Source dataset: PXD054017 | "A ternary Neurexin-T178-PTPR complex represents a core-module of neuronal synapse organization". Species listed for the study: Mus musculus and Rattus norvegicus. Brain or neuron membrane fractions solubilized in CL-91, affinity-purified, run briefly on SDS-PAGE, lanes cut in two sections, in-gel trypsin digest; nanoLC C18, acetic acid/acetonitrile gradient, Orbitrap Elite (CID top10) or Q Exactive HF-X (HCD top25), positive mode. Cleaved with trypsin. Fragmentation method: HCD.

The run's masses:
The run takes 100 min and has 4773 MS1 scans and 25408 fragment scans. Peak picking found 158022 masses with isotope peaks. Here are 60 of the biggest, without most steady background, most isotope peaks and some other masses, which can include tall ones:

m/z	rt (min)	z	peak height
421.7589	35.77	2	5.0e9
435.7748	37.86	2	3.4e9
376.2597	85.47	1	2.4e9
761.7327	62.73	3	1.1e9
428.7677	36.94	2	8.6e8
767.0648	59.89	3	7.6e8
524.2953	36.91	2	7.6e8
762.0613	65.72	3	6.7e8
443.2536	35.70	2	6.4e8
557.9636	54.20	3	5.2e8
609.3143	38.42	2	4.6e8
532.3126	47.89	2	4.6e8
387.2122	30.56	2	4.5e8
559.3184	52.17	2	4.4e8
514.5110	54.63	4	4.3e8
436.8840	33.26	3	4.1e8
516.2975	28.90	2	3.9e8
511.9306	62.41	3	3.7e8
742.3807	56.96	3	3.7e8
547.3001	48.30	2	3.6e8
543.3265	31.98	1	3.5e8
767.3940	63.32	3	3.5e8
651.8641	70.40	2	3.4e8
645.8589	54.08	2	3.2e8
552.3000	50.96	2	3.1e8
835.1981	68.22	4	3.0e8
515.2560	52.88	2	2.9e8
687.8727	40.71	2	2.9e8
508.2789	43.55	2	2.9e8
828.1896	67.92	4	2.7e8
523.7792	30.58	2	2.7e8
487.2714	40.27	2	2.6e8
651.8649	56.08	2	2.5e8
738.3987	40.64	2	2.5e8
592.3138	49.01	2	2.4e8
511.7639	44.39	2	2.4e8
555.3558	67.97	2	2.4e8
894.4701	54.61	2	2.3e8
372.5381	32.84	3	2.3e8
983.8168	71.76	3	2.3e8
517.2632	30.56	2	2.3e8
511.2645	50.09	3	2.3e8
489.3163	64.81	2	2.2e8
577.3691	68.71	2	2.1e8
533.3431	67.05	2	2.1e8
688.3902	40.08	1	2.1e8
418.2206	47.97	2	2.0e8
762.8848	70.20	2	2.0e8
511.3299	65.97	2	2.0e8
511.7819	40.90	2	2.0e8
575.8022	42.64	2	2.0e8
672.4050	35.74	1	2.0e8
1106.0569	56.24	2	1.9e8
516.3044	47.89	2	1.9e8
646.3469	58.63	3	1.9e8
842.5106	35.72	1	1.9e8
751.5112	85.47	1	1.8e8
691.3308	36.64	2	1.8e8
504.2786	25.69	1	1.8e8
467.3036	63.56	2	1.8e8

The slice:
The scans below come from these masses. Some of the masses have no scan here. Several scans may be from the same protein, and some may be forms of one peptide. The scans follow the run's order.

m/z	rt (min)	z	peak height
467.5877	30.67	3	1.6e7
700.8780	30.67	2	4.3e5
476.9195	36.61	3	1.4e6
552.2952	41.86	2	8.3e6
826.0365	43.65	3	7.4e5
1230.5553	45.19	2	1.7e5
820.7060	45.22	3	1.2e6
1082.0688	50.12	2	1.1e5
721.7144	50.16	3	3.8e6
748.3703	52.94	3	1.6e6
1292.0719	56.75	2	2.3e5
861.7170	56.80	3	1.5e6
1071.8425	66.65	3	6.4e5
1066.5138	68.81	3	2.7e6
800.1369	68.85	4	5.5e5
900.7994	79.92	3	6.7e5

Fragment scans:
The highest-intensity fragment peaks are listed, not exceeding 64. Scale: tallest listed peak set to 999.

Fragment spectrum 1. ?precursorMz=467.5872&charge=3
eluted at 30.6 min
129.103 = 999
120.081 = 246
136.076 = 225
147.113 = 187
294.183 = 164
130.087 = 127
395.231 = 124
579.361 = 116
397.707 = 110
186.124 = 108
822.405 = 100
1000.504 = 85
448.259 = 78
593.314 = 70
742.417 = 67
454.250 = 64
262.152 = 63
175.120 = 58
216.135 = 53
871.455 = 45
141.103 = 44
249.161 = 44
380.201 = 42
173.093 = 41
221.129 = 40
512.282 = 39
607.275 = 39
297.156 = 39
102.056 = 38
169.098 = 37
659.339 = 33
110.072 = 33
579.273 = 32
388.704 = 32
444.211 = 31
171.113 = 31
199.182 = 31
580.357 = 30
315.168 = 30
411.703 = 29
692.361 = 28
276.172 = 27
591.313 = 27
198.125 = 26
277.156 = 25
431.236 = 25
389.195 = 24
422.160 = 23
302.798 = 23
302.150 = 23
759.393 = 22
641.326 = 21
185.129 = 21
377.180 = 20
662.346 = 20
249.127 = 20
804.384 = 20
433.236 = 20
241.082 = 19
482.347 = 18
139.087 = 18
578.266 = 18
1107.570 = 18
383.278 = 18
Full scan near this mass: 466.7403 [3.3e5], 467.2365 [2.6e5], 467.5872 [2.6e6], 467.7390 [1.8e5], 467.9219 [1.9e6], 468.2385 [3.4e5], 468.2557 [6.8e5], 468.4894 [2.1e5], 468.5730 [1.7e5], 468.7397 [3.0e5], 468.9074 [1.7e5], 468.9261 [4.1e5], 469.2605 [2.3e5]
Annotated peaks: 147.113 [y1], 294.183 [y2], 395.231 [y3], 742.417 [y6], 871.455 [y7], 1000.504 [y8], 593.314 [y10^2+], 216.135 [b2], 659.339 [b6], 822.405 [b7], 411.703 [b7^2+], 1107.570 [b10], 129.103 [y1-18], 130.087 [y1-17], 276.172 [y2-18], 277.156 [y2-17], 448.259 [y4-18], 198.125 [b2-18], 512.282 [b5-18], 641.326 [b6-18], 173.093 [int(AT)], 185.129 [int(IA)], 186.124 [int(KG)], 221.129 [int(TF-28)], 249.127 [int(TF)], 297.156 [int(GKE-18)], 315.168 [int(GKE)], 422.160 [int(EEY)], 444.211 [int(GKEE)], 102.056 [E immonium], 120.081 [F immonium], 136.076 [Y immonium]
Best match: SKGKEEYIATFK (confidence 99%)

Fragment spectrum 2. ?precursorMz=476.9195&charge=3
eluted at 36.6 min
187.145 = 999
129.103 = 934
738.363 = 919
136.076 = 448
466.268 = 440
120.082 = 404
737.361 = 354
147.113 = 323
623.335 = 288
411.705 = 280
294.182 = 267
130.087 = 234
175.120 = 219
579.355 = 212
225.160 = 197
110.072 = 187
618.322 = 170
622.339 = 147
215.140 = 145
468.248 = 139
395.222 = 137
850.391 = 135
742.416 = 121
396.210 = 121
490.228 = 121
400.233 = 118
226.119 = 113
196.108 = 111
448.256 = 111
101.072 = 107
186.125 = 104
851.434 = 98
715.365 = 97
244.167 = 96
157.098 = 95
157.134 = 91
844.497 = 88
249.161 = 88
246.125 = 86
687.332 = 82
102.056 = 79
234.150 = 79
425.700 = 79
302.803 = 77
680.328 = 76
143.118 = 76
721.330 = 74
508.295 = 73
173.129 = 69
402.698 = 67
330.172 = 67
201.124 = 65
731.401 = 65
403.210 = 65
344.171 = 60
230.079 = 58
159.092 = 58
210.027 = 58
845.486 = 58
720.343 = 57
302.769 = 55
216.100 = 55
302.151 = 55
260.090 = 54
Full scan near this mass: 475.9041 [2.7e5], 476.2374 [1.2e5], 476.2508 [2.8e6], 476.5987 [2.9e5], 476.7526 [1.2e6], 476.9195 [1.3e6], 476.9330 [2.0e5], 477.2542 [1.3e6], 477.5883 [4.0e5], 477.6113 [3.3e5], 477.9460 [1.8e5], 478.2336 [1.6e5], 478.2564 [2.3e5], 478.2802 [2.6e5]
Against scan 1, this peptide measures about 28.00 Da heavier. Recurring here: scan 1's y1, y2 and y6. Moved by the same mass, divided by the ion's charge: scan 1's b6 to 687.332, b7 to 850.391, b7^2+ to 425.700.
Annotated peaks: 147.113 [y1], 294.182 [y2], 466.268 [y4], 579.355 [y5], 742.416 [y6], 687.332 [b6], 344.171 [b6^2+], 850.391 [b7], 425.700 [b7^2+], 129.103 [y1-18], 130.087 [y1-17], 448.256 [y4-18], 226.119 [b2-18], 102.056 [E immonium], 120.082 [F immonium], 136.076 [Y immonium]
Best match: (fo)-SKGKEEYIATFK (confidence 65%); or SK(fo)GKEEYIATFK (confidence 10%); or SKGK(fo)EEYIATFK (confidence 5%); or S(fo)KGKEEYIATFK (confidence 5%)
The site of the modification is ambiguous.

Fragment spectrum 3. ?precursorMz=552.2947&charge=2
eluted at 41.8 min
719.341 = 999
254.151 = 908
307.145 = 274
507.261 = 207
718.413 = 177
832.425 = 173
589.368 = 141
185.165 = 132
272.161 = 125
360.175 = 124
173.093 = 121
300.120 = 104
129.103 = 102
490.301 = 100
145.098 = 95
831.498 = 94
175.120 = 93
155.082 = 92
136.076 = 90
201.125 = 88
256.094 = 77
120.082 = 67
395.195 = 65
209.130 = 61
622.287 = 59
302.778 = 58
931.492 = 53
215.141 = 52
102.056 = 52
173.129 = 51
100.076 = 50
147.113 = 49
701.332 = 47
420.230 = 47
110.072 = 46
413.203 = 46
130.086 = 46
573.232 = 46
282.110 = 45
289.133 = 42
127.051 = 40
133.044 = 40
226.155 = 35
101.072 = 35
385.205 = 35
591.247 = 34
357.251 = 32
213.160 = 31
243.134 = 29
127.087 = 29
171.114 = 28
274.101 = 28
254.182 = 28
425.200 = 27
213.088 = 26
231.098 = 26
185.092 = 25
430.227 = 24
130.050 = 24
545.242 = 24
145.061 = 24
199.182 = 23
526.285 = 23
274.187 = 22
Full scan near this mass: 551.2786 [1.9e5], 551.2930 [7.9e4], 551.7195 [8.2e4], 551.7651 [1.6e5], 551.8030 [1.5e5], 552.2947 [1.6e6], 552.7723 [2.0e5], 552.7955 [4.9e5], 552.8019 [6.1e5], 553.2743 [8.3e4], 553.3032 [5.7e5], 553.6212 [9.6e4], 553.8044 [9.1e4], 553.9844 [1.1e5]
Annotated peaks: 147.113 [y1], 307.145 [y2], 420.230 [y3], 507.261 [y4], 622.287 [y5], 719.341 [y6], 360.175 [y6^2+], 832.425 [y7], 931.492 [y8], 173.093 [b2], 272.161 [b3], 129.103 [y1-18], 130.086 [y1-17], 289.133 [y2-18], 701.332 [y6-18], 155.082 [b2-18], 254.151 [b3-18], 145.098 [a2], 173.129 [int(TV-28)], 185.092 [int(PD-28)], 185.165 [int(VI-28)], 201.125 [int(TV)], 213.088 [int(PD)], 213.160 [int(VI)], 282.110 [int(PDS-18)], 300.120 [int(PDS)], 413.203 [int(IPDS)], 573.232 [int(PDSLC(cam))], 133.044 [C(cam) immonium]
Best match: ATVIPDSLC(cam)K (confidence 99%)

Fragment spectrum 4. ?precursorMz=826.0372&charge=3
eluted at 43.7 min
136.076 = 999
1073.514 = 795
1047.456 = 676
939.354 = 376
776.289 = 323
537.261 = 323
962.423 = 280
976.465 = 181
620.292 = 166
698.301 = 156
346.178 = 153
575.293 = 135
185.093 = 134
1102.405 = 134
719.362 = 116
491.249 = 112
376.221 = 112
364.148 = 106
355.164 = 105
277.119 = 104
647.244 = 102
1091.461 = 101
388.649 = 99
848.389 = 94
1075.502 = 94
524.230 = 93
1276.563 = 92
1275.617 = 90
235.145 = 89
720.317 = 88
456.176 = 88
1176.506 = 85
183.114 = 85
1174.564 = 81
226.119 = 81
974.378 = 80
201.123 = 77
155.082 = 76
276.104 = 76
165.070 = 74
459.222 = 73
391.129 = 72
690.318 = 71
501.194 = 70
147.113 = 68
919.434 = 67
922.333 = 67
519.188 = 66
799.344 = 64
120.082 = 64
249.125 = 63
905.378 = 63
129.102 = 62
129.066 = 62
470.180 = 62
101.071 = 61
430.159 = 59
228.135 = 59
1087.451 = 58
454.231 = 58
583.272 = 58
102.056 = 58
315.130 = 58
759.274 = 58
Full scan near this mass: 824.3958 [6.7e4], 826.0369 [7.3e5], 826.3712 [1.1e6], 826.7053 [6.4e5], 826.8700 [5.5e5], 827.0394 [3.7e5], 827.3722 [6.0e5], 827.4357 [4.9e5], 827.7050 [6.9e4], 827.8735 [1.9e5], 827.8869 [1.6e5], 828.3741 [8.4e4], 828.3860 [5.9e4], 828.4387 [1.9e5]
Annotated peaks: 147.113 [y1], 376.221 [y3], 491.249 [y4], 620.292 [y5], 719.362 [y6], 848.389 [y7], 919.434 [y8], 976.465 [y9], 1073.514 [y10], 537.261 [y10^2+], 1174.564 [y11], 1275.617 [y12], 276.104 [b2], 391.129 [b3], 519.188 [b4], 647.244 [b5], 776.289 [b6], 939.354 [b7], 1102.405 [b8], 129.102 [y1-18], 759.274 [b6-17], 922.333 [b7-17], 129.066 [int(GA)], 155.082 [int(PG)], 183.114 [int(VT-18)], 201.123 [int(VT)], 226.119 [int(PGA)], 355.164 [int(PGAE)], 454.231 [int(PGAEV)], 456.176 [int(EYY)], 501.194 [int(DQQE)], 583.272 [int(PGAEVE)], 101.071 [Q immonium], 102.056 [E immonium], 136.076 [Y immonium]
Best match: M(ox)QDQQEYYVTTPGAEVEDTQK (confidence 99%)

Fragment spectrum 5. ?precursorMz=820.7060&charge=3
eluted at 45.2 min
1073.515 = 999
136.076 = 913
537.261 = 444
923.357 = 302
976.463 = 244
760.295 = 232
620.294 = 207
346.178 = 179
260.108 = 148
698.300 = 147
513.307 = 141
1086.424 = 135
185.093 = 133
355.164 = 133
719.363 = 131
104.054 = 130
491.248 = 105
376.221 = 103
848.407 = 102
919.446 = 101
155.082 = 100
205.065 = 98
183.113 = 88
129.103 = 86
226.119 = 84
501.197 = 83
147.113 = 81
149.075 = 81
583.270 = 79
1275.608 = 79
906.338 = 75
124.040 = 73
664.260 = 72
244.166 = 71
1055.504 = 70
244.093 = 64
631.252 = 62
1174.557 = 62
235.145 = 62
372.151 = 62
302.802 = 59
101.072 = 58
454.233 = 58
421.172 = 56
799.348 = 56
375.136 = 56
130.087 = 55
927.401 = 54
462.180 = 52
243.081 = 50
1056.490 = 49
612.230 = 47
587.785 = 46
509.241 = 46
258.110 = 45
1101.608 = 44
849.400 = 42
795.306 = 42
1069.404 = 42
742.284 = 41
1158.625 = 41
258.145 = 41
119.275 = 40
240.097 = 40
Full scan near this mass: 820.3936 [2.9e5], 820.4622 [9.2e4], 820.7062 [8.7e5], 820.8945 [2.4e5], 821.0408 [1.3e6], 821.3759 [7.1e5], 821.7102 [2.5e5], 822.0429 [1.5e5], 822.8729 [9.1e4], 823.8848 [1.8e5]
Relative to scan 4, this peptide measures about 15.99 Da lighter. Shared peaks include that scan's y6, y7, y8, y9, y10, y10^2+, y11 and y12. Moved by the same mass: that scan's b2 to 260.108, b3 to 375.136, b5 to 631.252, b6 to 760.295, b7 to 923.357.
Annotated peaks: 147.113 [y1], 376.221 [y3], 491.248 [y4], 620.294 [y5], 719.363 [y6], 848.407 [y7], 919.446 [y8], 976.463 [y9], 1073.515 [y10], 537.261 [y10^2+], 1174.557 [y11], 587.785 [y11^2+], 1275.608 [y12], 260.108 [b2], 375.136 [b3], 631.252 [b5], 760.295 [b6], 923.357 [b7], 1086.424 [b8], 129.103 [y1-18], 130.087 [y1-17], 258.145 [y2-17], 1055.504 [y10-18], 1056.490 [y10-17], 243.081 [b2-17], 742.284 [b6-18], 906.338 [b7-17], 1069.404 [b8-17], 155.082 [int(PG)], 226.119 [int(PGA)], 240.097 [int(QE-18)], 244.093 [int(QD)], 258.110 [int(QE)], 355.164 [int(PGAE)], 372.151 [int(QDQ)], 421.172 [int(QEY)], 454.233 [int(PGAEV)], 501.197 [int(DQQE)], 101.072 [Q immonium], 104.054 [M immonium], 136.076 [Y immonium]
Best match: MQDQQEYYVTTPGAEVEDTQK (confidence 99%)

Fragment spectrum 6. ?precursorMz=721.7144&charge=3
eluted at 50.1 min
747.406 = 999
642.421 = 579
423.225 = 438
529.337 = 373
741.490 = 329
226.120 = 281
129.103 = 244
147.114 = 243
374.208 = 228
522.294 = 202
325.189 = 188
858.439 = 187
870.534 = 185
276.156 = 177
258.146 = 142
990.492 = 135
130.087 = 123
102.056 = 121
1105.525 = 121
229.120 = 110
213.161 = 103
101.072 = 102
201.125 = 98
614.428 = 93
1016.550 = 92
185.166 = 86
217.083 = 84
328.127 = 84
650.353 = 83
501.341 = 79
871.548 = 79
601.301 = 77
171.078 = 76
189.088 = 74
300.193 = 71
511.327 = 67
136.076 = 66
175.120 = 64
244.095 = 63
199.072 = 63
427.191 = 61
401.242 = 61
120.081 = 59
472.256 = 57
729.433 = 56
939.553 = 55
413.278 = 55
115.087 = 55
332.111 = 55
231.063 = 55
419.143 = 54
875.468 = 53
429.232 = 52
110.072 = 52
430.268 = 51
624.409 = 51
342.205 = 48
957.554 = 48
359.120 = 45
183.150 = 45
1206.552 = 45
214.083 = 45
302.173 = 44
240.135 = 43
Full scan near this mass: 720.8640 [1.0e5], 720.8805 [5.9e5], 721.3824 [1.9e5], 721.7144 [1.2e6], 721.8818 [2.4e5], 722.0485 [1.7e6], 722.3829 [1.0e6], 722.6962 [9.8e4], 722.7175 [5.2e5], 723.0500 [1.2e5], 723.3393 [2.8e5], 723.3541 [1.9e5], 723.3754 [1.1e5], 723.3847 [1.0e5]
Annotated peaks: 147.114 [y1], 276.156 [y2], 423.225 [y3], 522.294 [y4], 650.353 [y5], 747.406 [y6], 374.208 [y6^2+], 875.468 [y7], 990.492 [y8], 1105.525 [y9], 430.268 [b4], 529.337 [b5], 642.421 [b6], 741.490 [b7], 870.534 [b8], 129.103 [y1-18], 130.087 [y1-17], 258.146 [y2-18], 858.439 [y7-17], 429.232 [y7-18^2+], 511.327 [b5-18], 624.409 [b6-18], 939.553 [b9-18], 501.341 [a5], 614.428 [a6], 171.078 [int(TS-18)], 185.166 [int(LV-28)], 189.088 [int(TS)], 199.072 [int(ES-18)], 201.125 [int(SL)], 213.161 [int(LV)], 217.083 [int(ES)], 226.120 [int(QP)], 229.120 [int(VE)], 231.063 [int(DD)], 244.095 [int(DQ)], 300.193 [int(SLV)], 302.173 [int(TSL)], 325.189 [int(PQV)], 332.111 [int(TDD)], 342.205 [int(IVE)], 359.120 [int(DDQ)], 401.242 [int(TSLV)], 413.278 [int(SLVI)], 419.143 [int(STDD)], 472.256 [int(PQVF)], 601.301 [int(PQVFE)], 101.072 [Q immonium], 102.056 [E immonium], 120.081 [F immonium]
Best match: KTSLVIVESTDDQPQVFEK (confidence 99%)

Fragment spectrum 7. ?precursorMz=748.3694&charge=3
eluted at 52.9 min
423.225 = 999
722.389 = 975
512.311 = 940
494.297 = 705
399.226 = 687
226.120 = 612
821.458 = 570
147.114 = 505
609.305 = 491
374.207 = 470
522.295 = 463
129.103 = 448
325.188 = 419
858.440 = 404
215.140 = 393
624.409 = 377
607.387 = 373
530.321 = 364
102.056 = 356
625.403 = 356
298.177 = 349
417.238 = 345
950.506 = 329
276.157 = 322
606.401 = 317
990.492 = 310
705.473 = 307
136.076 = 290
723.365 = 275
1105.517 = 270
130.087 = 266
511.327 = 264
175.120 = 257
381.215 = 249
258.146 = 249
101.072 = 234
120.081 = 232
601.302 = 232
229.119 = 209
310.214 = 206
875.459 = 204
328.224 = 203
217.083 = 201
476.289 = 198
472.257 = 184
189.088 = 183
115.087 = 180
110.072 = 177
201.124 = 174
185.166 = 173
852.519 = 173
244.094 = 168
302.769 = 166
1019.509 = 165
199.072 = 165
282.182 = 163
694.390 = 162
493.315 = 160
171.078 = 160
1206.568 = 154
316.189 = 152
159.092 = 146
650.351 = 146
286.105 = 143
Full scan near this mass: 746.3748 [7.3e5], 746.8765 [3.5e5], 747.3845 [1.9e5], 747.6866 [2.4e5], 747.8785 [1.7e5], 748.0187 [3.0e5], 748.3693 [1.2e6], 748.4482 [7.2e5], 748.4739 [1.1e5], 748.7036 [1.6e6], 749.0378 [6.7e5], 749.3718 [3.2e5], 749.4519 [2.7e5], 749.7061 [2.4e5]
Compared with scan 6, this peptide measures about 79.97 Da heavier. Recurring here: that scan's y2, y3, y4, y5, y6^2+, y7, y8 and y9. Moved by the same mass: scan 6's b5 to 609.305, b6 to 722.389, b7 to 821.458, b8 to 950.506.
Annotated peaks: 147.114 [y1], 276.157 [y2], 423.225 [y3], 522.295 [y4], 650.351 [y5], 374.207 [y6^2+], 875.459 [y7], 990.492 [y8], 1105.517 [y9], 1206.568 [y10], 609.305 [b5], 722.389 [b6], 821.458 [b7], 950.506 [b8], 129.103 [y1-18], 130.087 [y1-17], 258.146 [y2-18], 858.440 [y7-17], 511.327 [b5-98], 624.409 [b6-98], 852.519 [b8-98], 694.390 [a6], 171.078 [int(ST-18)], 189.088 [int(ST)], 199.072 [int(ES-18)], 201.124 [int(VE-28)], 217.083 [int(ES)], 226.120 [int(QP)], 229.119 [int(VE)], 244.094 [int(DQ)], 325.188 [int(PQV)], 472.257 [int(PQVF)], 601.302 [int(PQVFE)], 101.072 [Q immonium], 102.056 [E immonium], 120.081 [F immonium]
Best match: KTS(ph)LVIVESTDDQPQVFEK (confidence 75%); or KT(ph)SLVIVESTDDQPQVFEK (confidence 20%)
The site of the modification is ambiguous.

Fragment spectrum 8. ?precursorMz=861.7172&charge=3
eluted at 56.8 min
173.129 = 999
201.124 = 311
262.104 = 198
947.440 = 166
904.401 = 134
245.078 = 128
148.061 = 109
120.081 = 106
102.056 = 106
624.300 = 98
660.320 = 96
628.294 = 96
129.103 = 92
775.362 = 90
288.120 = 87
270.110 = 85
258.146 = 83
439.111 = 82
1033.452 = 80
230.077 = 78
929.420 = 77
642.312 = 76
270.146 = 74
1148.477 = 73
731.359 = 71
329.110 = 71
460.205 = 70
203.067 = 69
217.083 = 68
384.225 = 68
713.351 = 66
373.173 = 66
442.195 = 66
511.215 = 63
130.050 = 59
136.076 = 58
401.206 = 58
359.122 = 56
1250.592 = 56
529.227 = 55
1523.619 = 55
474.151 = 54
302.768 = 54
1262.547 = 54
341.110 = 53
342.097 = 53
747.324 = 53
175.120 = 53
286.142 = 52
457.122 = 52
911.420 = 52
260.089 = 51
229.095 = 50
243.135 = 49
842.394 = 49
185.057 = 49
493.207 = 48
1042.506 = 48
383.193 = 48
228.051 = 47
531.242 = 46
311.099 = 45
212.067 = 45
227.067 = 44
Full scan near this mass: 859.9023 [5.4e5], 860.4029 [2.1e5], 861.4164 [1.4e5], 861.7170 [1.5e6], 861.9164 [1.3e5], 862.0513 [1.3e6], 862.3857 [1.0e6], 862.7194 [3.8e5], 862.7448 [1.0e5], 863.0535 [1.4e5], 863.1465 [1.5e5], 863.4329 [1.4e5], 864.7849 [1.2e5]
Annotated peaks: 148.061 [y1], 262.104 [y2], 1523.619 [y13], 201.124 [b2], 258.146 [b3], 373.173 [b4], 460.205 [b5], 660.320 [b7], 731.359 [b8], 947.440 [b10], 130.050 [y1-18], 245.078 [y2-17], 359.122 [y3-17], 474.151 [y4-17], 442.195 [b5-18], 529.227 [b6-18], 642.312 [b7-18], 713.351 [b8-18], 929.420 [b10-18], 1042.506 [b11-18], 173.129 [a2], 185.057 [int(DS-18)], 203.067 [int(DS)], 217.083 [int(TD)], 229.095 [int(NN)], 230.077 [int(DN)], 260.089 [int(GDS)], 270.110 [int(ATD-18)], 286.142 [int(LGD)], 288.120 [int(ATD)], 384.225 [int(PSAK)], 401.206 [int(LATD)], 628.294 [int(PSAKED)], 102.056 [E immonium], 120.081 [F immonium]
Best match: SLGDSSLATDLPSAKEDFEEDNNE (confidence 90%)

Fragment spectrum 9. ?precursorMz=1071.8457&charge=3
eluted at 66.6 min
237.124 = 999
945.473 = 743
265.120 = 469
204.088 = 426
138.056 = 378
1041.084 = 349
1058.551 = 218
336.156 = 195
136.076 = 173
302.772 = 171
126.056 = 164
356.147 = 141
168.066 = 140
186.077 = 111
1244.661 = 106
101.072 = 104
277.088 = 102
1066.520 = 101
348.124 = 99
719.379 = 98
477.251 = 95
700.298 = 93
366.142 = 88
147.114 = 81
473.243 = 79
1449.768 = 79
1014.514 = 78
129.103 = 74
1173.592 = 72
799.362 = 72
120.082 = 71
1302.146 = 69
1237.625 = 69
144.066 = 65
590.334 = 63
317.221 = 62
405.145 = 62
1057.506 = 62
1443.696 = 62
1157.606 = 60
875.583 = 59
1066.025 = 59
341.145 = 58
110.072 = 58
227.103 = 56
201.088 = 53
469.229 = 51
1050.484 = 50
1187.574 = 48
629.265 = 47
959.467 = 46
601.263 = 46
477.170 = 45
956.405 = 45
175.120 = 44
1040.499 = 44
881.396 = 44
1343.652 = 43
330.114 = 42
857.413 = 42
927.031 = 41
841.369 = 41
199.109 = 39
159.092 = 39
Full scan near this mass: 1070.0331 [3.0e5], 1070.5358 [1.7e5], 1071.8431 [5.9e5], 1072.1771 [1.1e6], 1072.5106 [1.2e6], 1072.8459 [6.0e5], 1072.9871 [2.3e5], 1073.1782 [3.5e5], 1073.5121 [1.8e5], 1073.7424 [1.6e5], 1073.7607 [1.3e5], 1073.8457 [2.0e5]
Annotated peaks: 147.114 [y1], 317.221 [y3], 477.251 [y4], 590.334 [y5], 719.379 [y6], 945.473 [y8], 473.243 [y8^2+], 1058.551 [y9], 1244.661 [y11], 1066.025 [y19^2+], 265.120 [b2], 336.156 [b3], 129.103 [y1-18], 1057.506 [y19-17^2+], 237.124 [a2], 199.109 [int(PE-28)], 201.088 [int(AE)], 227.103 [int(PE)], 277.088 [int(EM(ox))], 330.114 [int(AEM(ox)-18)], 348.124 [int(AEM(ox))], 356.147 [int(PEE)], 405.145 [int(M(ox)EQ)], 469.229 [int(LPEE)], 477.170 [int(AEM(ox)E)], 629.265 [int(PEELC(cam))], 700.298 [int(PEELC(cam)A)], 101.072 [Q immonium], 110.072 [H immonium], 120.082 [F immonium], 136.076 [Y immonium], 1066.520 [y19^2+ iso1]
Best match: TYAEM(ox)EQTITLDHSEGFSVLPEELC(cam)AVK (confidence 90%)

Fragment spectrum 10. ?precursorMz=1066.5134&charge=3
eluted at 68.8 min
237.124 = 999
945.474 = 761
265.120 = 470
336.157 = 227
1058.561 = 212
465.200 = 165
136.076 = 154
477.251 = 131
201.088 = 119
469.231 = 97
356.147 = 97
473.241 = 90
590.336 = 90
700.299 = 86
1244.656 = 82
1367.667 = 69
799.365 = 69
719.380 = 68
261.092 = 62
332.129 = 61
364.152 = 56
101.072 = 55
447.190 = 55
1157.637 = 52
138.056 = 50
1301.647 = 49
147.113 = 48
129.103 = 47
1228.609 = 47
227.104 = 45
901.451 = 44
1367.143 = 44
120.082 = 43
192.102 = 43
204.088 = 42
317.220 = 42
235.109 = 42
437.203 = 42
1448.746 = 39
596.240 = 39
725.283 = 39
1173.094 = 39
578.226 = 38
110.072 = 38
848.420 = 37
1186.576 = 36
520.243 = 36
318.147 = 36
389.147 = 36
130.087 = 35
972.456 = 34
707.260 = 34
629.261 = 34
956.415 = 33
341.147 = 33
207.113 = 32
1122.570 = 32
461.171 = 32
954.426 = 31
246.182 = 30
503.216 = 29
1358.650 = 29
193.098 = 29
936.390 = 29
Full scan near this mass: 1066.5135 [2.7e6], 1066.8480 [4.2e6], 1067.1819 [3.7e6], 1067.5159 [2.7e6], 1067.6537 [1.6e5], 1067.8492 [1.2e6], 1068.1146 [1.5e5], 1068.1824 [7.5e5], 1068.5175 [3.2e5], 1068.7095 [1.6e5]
Compared with scan 9, this peptide measures about 16.00 Da lighter. The peaks in common include that scan's y3, y4, y5, y6, y8, y8^2+, y9 and y11.
Annotated peaks: 147.113 [y1], 246.182 [y2], 317.220 [y3], 477.251 [y4], 590.336 [y5], 719.380 [y6], 848.420 [y7], 945.474 [y8], 473.241 [y8^2+], 1058.561 [y9], 1157.637 [y10], 1244.656 [y11], 1448.746 [y13], 901.451 [y16^2+], 1122.570 [y20^2+], 1173.094 [y21^2+], 1301.647 [y23^2+], 265.120 [b2], 336.157 [b3], 465.200 [b4], 596.240 [b5], 725.283 [b6], 129.103 [y1-18], 130.087 [y1-17], 1228.609 [y22-17^2+], 1358.650 [y24-17^2+], 318.147 [b3-18], 447.190 [b4-18], 578.226 [b5-18], 936.390 [b8-18], 237.124 [a2], 437.203 [a4], 201.088 [int(AE)], 207.113 [int(YA-28)], 227.104 [int(PE)], 235.109 [int(YA)], 261.092 [int(EM)], 332.129 [int(AEM)], 356.147 [int(PEE)], 364.152 [int(YAE)], 461.171 [int(AEME)], 469.231 [int(LPEE)], 629.261 [int(PEELC(cam))], 700.299 [int(PEELC(cam)A)], 101.072 [Q immonium], 110.072 [H immonium], 120.082 [F immonium], 136.076 [Y immonium]
Best match: TYAEMEQTITLDHSEGFSVLPEELC(cam)AVK (confidence 99%)

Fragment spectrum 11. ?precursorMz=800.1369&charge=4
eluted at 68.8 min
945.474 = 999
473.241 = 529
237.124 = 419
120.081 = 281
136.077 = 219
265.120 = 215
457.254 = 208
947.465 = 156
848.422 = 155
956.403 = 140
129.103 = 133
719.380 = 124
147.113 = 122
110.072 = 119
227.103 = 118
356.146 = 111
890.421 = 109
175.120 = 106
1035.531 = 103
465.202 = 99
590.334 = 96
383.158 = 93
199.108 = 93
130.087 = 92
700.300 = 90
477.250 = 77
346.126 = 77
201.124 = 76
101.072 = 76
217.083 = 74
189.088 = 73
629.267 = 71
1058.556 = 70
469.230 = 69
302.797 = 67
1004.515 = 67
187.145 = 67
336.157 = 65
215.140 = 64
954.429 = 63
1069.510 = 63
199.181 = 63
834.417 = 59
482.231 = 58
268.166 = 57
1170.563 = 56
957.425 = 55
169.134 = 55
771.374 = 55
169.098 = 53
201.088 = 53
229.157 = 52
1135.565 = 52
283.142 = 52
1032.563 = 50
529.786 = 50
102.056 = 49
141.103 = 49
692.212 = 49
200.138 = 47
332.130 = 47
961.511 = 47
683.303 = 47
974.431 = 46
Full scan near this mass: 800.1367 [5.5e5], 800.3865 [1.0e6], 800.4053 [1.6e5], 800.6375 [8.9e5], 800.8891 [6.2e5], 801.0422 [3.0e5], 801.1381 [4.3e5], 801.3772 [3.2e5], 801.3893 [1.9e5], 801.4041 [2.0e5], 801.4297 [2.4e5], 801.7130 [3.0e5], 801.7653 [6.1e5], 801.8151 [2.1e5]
The same neutral mass as scan 10, in a different charge state and at about the same time. Recurring here: that scan's y1, y4, y5, y6, y7, y8, y8^2+ and y9.
Annotated peaks: 147.113 [y1], 477.250 [y4], 590.334 [y5], 719.380 [y6], 848.422 [y7], 945.474 [y8], 473.241 [y8^2+], 1058.556 [y9], 529.786 [y9^2+], 265.120 [b2], 336.157 [b3], 465.202 [b4], 129.103 [y1-18], 130.087 [y1-17], 229.157 [y2-17], 237.124 [a2], 187.145 [int(TI-28)], 189.088 [int(SE-28)], 199.108 [int(PE-28)], 201.088 [int(AE)], 215.140 [int(TI)], 217.083 [int(SE)], 227.103 [int(PE)], 332.130 [int(AEM)], 356.146 [int(PEE)], 469.230 [int(LPEE)], 629.267 [int(PEELC(cam))], 700.300 [int(PEELC(cam)A)], 101.072 [Q immonium], 102.056 [E immonium], 110.072 [H immonium], 120.081 [F immonium], 136.077 [Y immonium]
Best match: TYAEMEQTITLDHSEGFSVLPEELC(cam)AVK (confidence 90%)

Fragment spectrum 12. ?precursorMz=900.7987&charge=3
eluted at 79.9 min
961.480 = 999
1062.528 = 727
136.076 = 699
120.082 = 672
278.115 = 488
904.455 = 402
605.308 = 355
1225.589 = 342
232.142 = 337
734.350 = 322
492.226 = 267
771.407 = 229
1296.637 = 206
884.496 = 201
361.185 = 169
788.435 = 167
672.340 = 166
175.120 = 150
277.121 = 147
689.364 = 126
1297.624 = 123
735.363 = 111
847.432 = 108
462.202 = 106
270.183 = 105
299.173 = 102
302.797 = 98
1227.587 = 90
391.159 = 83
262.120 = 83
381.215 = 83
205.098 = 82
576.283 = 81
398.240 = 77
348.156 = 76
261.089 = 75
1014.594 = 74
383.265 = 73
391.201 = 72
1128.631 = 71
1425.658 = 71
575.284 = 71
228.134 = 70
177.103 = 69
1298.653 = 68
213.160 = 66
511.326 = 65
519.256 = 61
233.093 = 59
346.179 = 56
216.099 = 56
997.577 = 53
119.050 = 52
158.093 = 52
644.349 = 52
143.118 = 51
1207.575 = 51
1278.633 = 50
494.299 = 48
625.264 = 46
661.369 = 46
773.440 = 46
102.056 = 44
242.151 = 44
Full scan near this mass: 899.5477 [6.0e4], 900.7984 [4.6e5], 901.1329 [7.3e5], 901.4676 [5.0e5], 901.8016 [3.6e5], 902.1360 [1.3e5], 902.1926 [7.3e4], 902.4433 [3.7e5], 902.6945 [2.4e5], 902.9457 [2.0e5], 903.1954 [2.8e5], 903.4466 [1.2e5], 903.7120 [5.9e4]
Annotated peaks: 175.120 [y1], 232.142 [y2], 361.185 [y3], 492.226 [y4], 605.308 [y5], 734.350 [y6], 847.432 [y7], 904.455 [y8], 961.480 [y9], 1062.528 [y10], 1225.589 [y11], 1296.637 [y12], 1425.658 [y13], 278.115 [b2], 391.201 [b3], 519.256 [b4], 576.283 [b5], 689.364 [b6], 788.435 [b7], 1014.594 [b9], 1128.631 [b11], 158.093 [y1-17], 1207.575 [y11-18], 1278.633 [y12-18], 261.089 [b2-17], 672.340 [b6-17], 771.407 [b7-17], 884.496 [b8-17], 997.577 [b9-17], 661.369 [a6], 177.103 [int(GF-28)], 205.098 [int(GF)], 213.160 [int(LV)], 216.099 [int(TGG)], 228.134 [int(NI)], 242.151 [int(IQ)], 262.120 [int(GGF)], 270.183 [int(GLV)], 277.121 [int(FE)], 299.173 [int(IQG)], 348.156 [int(FEA)], 383.265 [int(GLVI)], 391.159 [int(GGFE)], 398.240 [int(QGLV)], 102.056 [E immonium], 120.082 [F immonium], 136.076 [Y immonium]
Best match: YNIQGLVIIGGFEAYTGGLELMEGR (confidence 99%)

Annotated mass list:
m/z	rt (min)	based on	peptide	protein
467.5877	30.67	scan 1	SKGKEEYIATFK	Nrxn1
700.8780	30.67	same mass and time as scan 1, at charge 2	SKGKEEYIATFK	Nrxn1
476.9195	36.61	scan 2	(fo)-SKGKEEYIATFK (site uncertain)	Nrxn1
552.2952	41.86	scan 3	ATVIPDSLC(cam)K	Ank2
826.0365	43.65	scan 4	M(ox)QDQQEYYVTTPGAEVEDTQK	Ank2
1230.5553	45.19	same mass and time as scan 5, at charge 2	MQDQQEYYVTTPGAEVEDTQK	Ank2
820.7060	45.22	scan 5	MQDQQEYYVTTPGAEVEDTQK	Ank2
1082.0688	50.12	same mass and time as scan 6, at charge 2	KTSLVIVESTDDQPQVFEK	Ank2
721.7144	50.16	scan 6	KTSLVIVESTDDQPQVFEK	Ank2
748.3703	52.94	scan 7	KTS(ph)LVIVESTDDQPQVFEK (site uncertain)	Ank2
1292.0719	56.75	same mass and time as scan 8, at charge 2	SLGDSSLATDLPSAKEDFEEDNNE	Ank2
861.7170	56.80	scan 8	SLGDSSLATDLPSAKEDFEEDNNE	Ank2
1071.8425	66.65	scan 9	TYAEM(ox)EQTITLDHSEGFSVLPEELC(cam)AVK	Ank2
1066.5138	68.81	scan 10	TYAEMEQTITLDHSEGFSVLPEELC(cam)AVK	Ank2
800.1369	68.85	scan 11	TYAEMEQTITLDHSEGFSVLPEELC(cam)AVK	Ank2
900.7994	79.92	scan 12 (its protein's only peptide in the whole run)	YNIQGLVIIGGFEAYTGGLELMEGR	Pfkm (rests on one peptide)

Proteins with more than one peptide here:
- Scans 3, 4, 5, 6, 7, 8, 9, 10 and 11: 5 peptides of Ankyrin 2 (Ank2, A0A0G2KAS9, Rattus norvegicus). These scans cover residues 3670-3697, 3762-3792, 3838-3856 and 3990-4013 of its 4013 residues.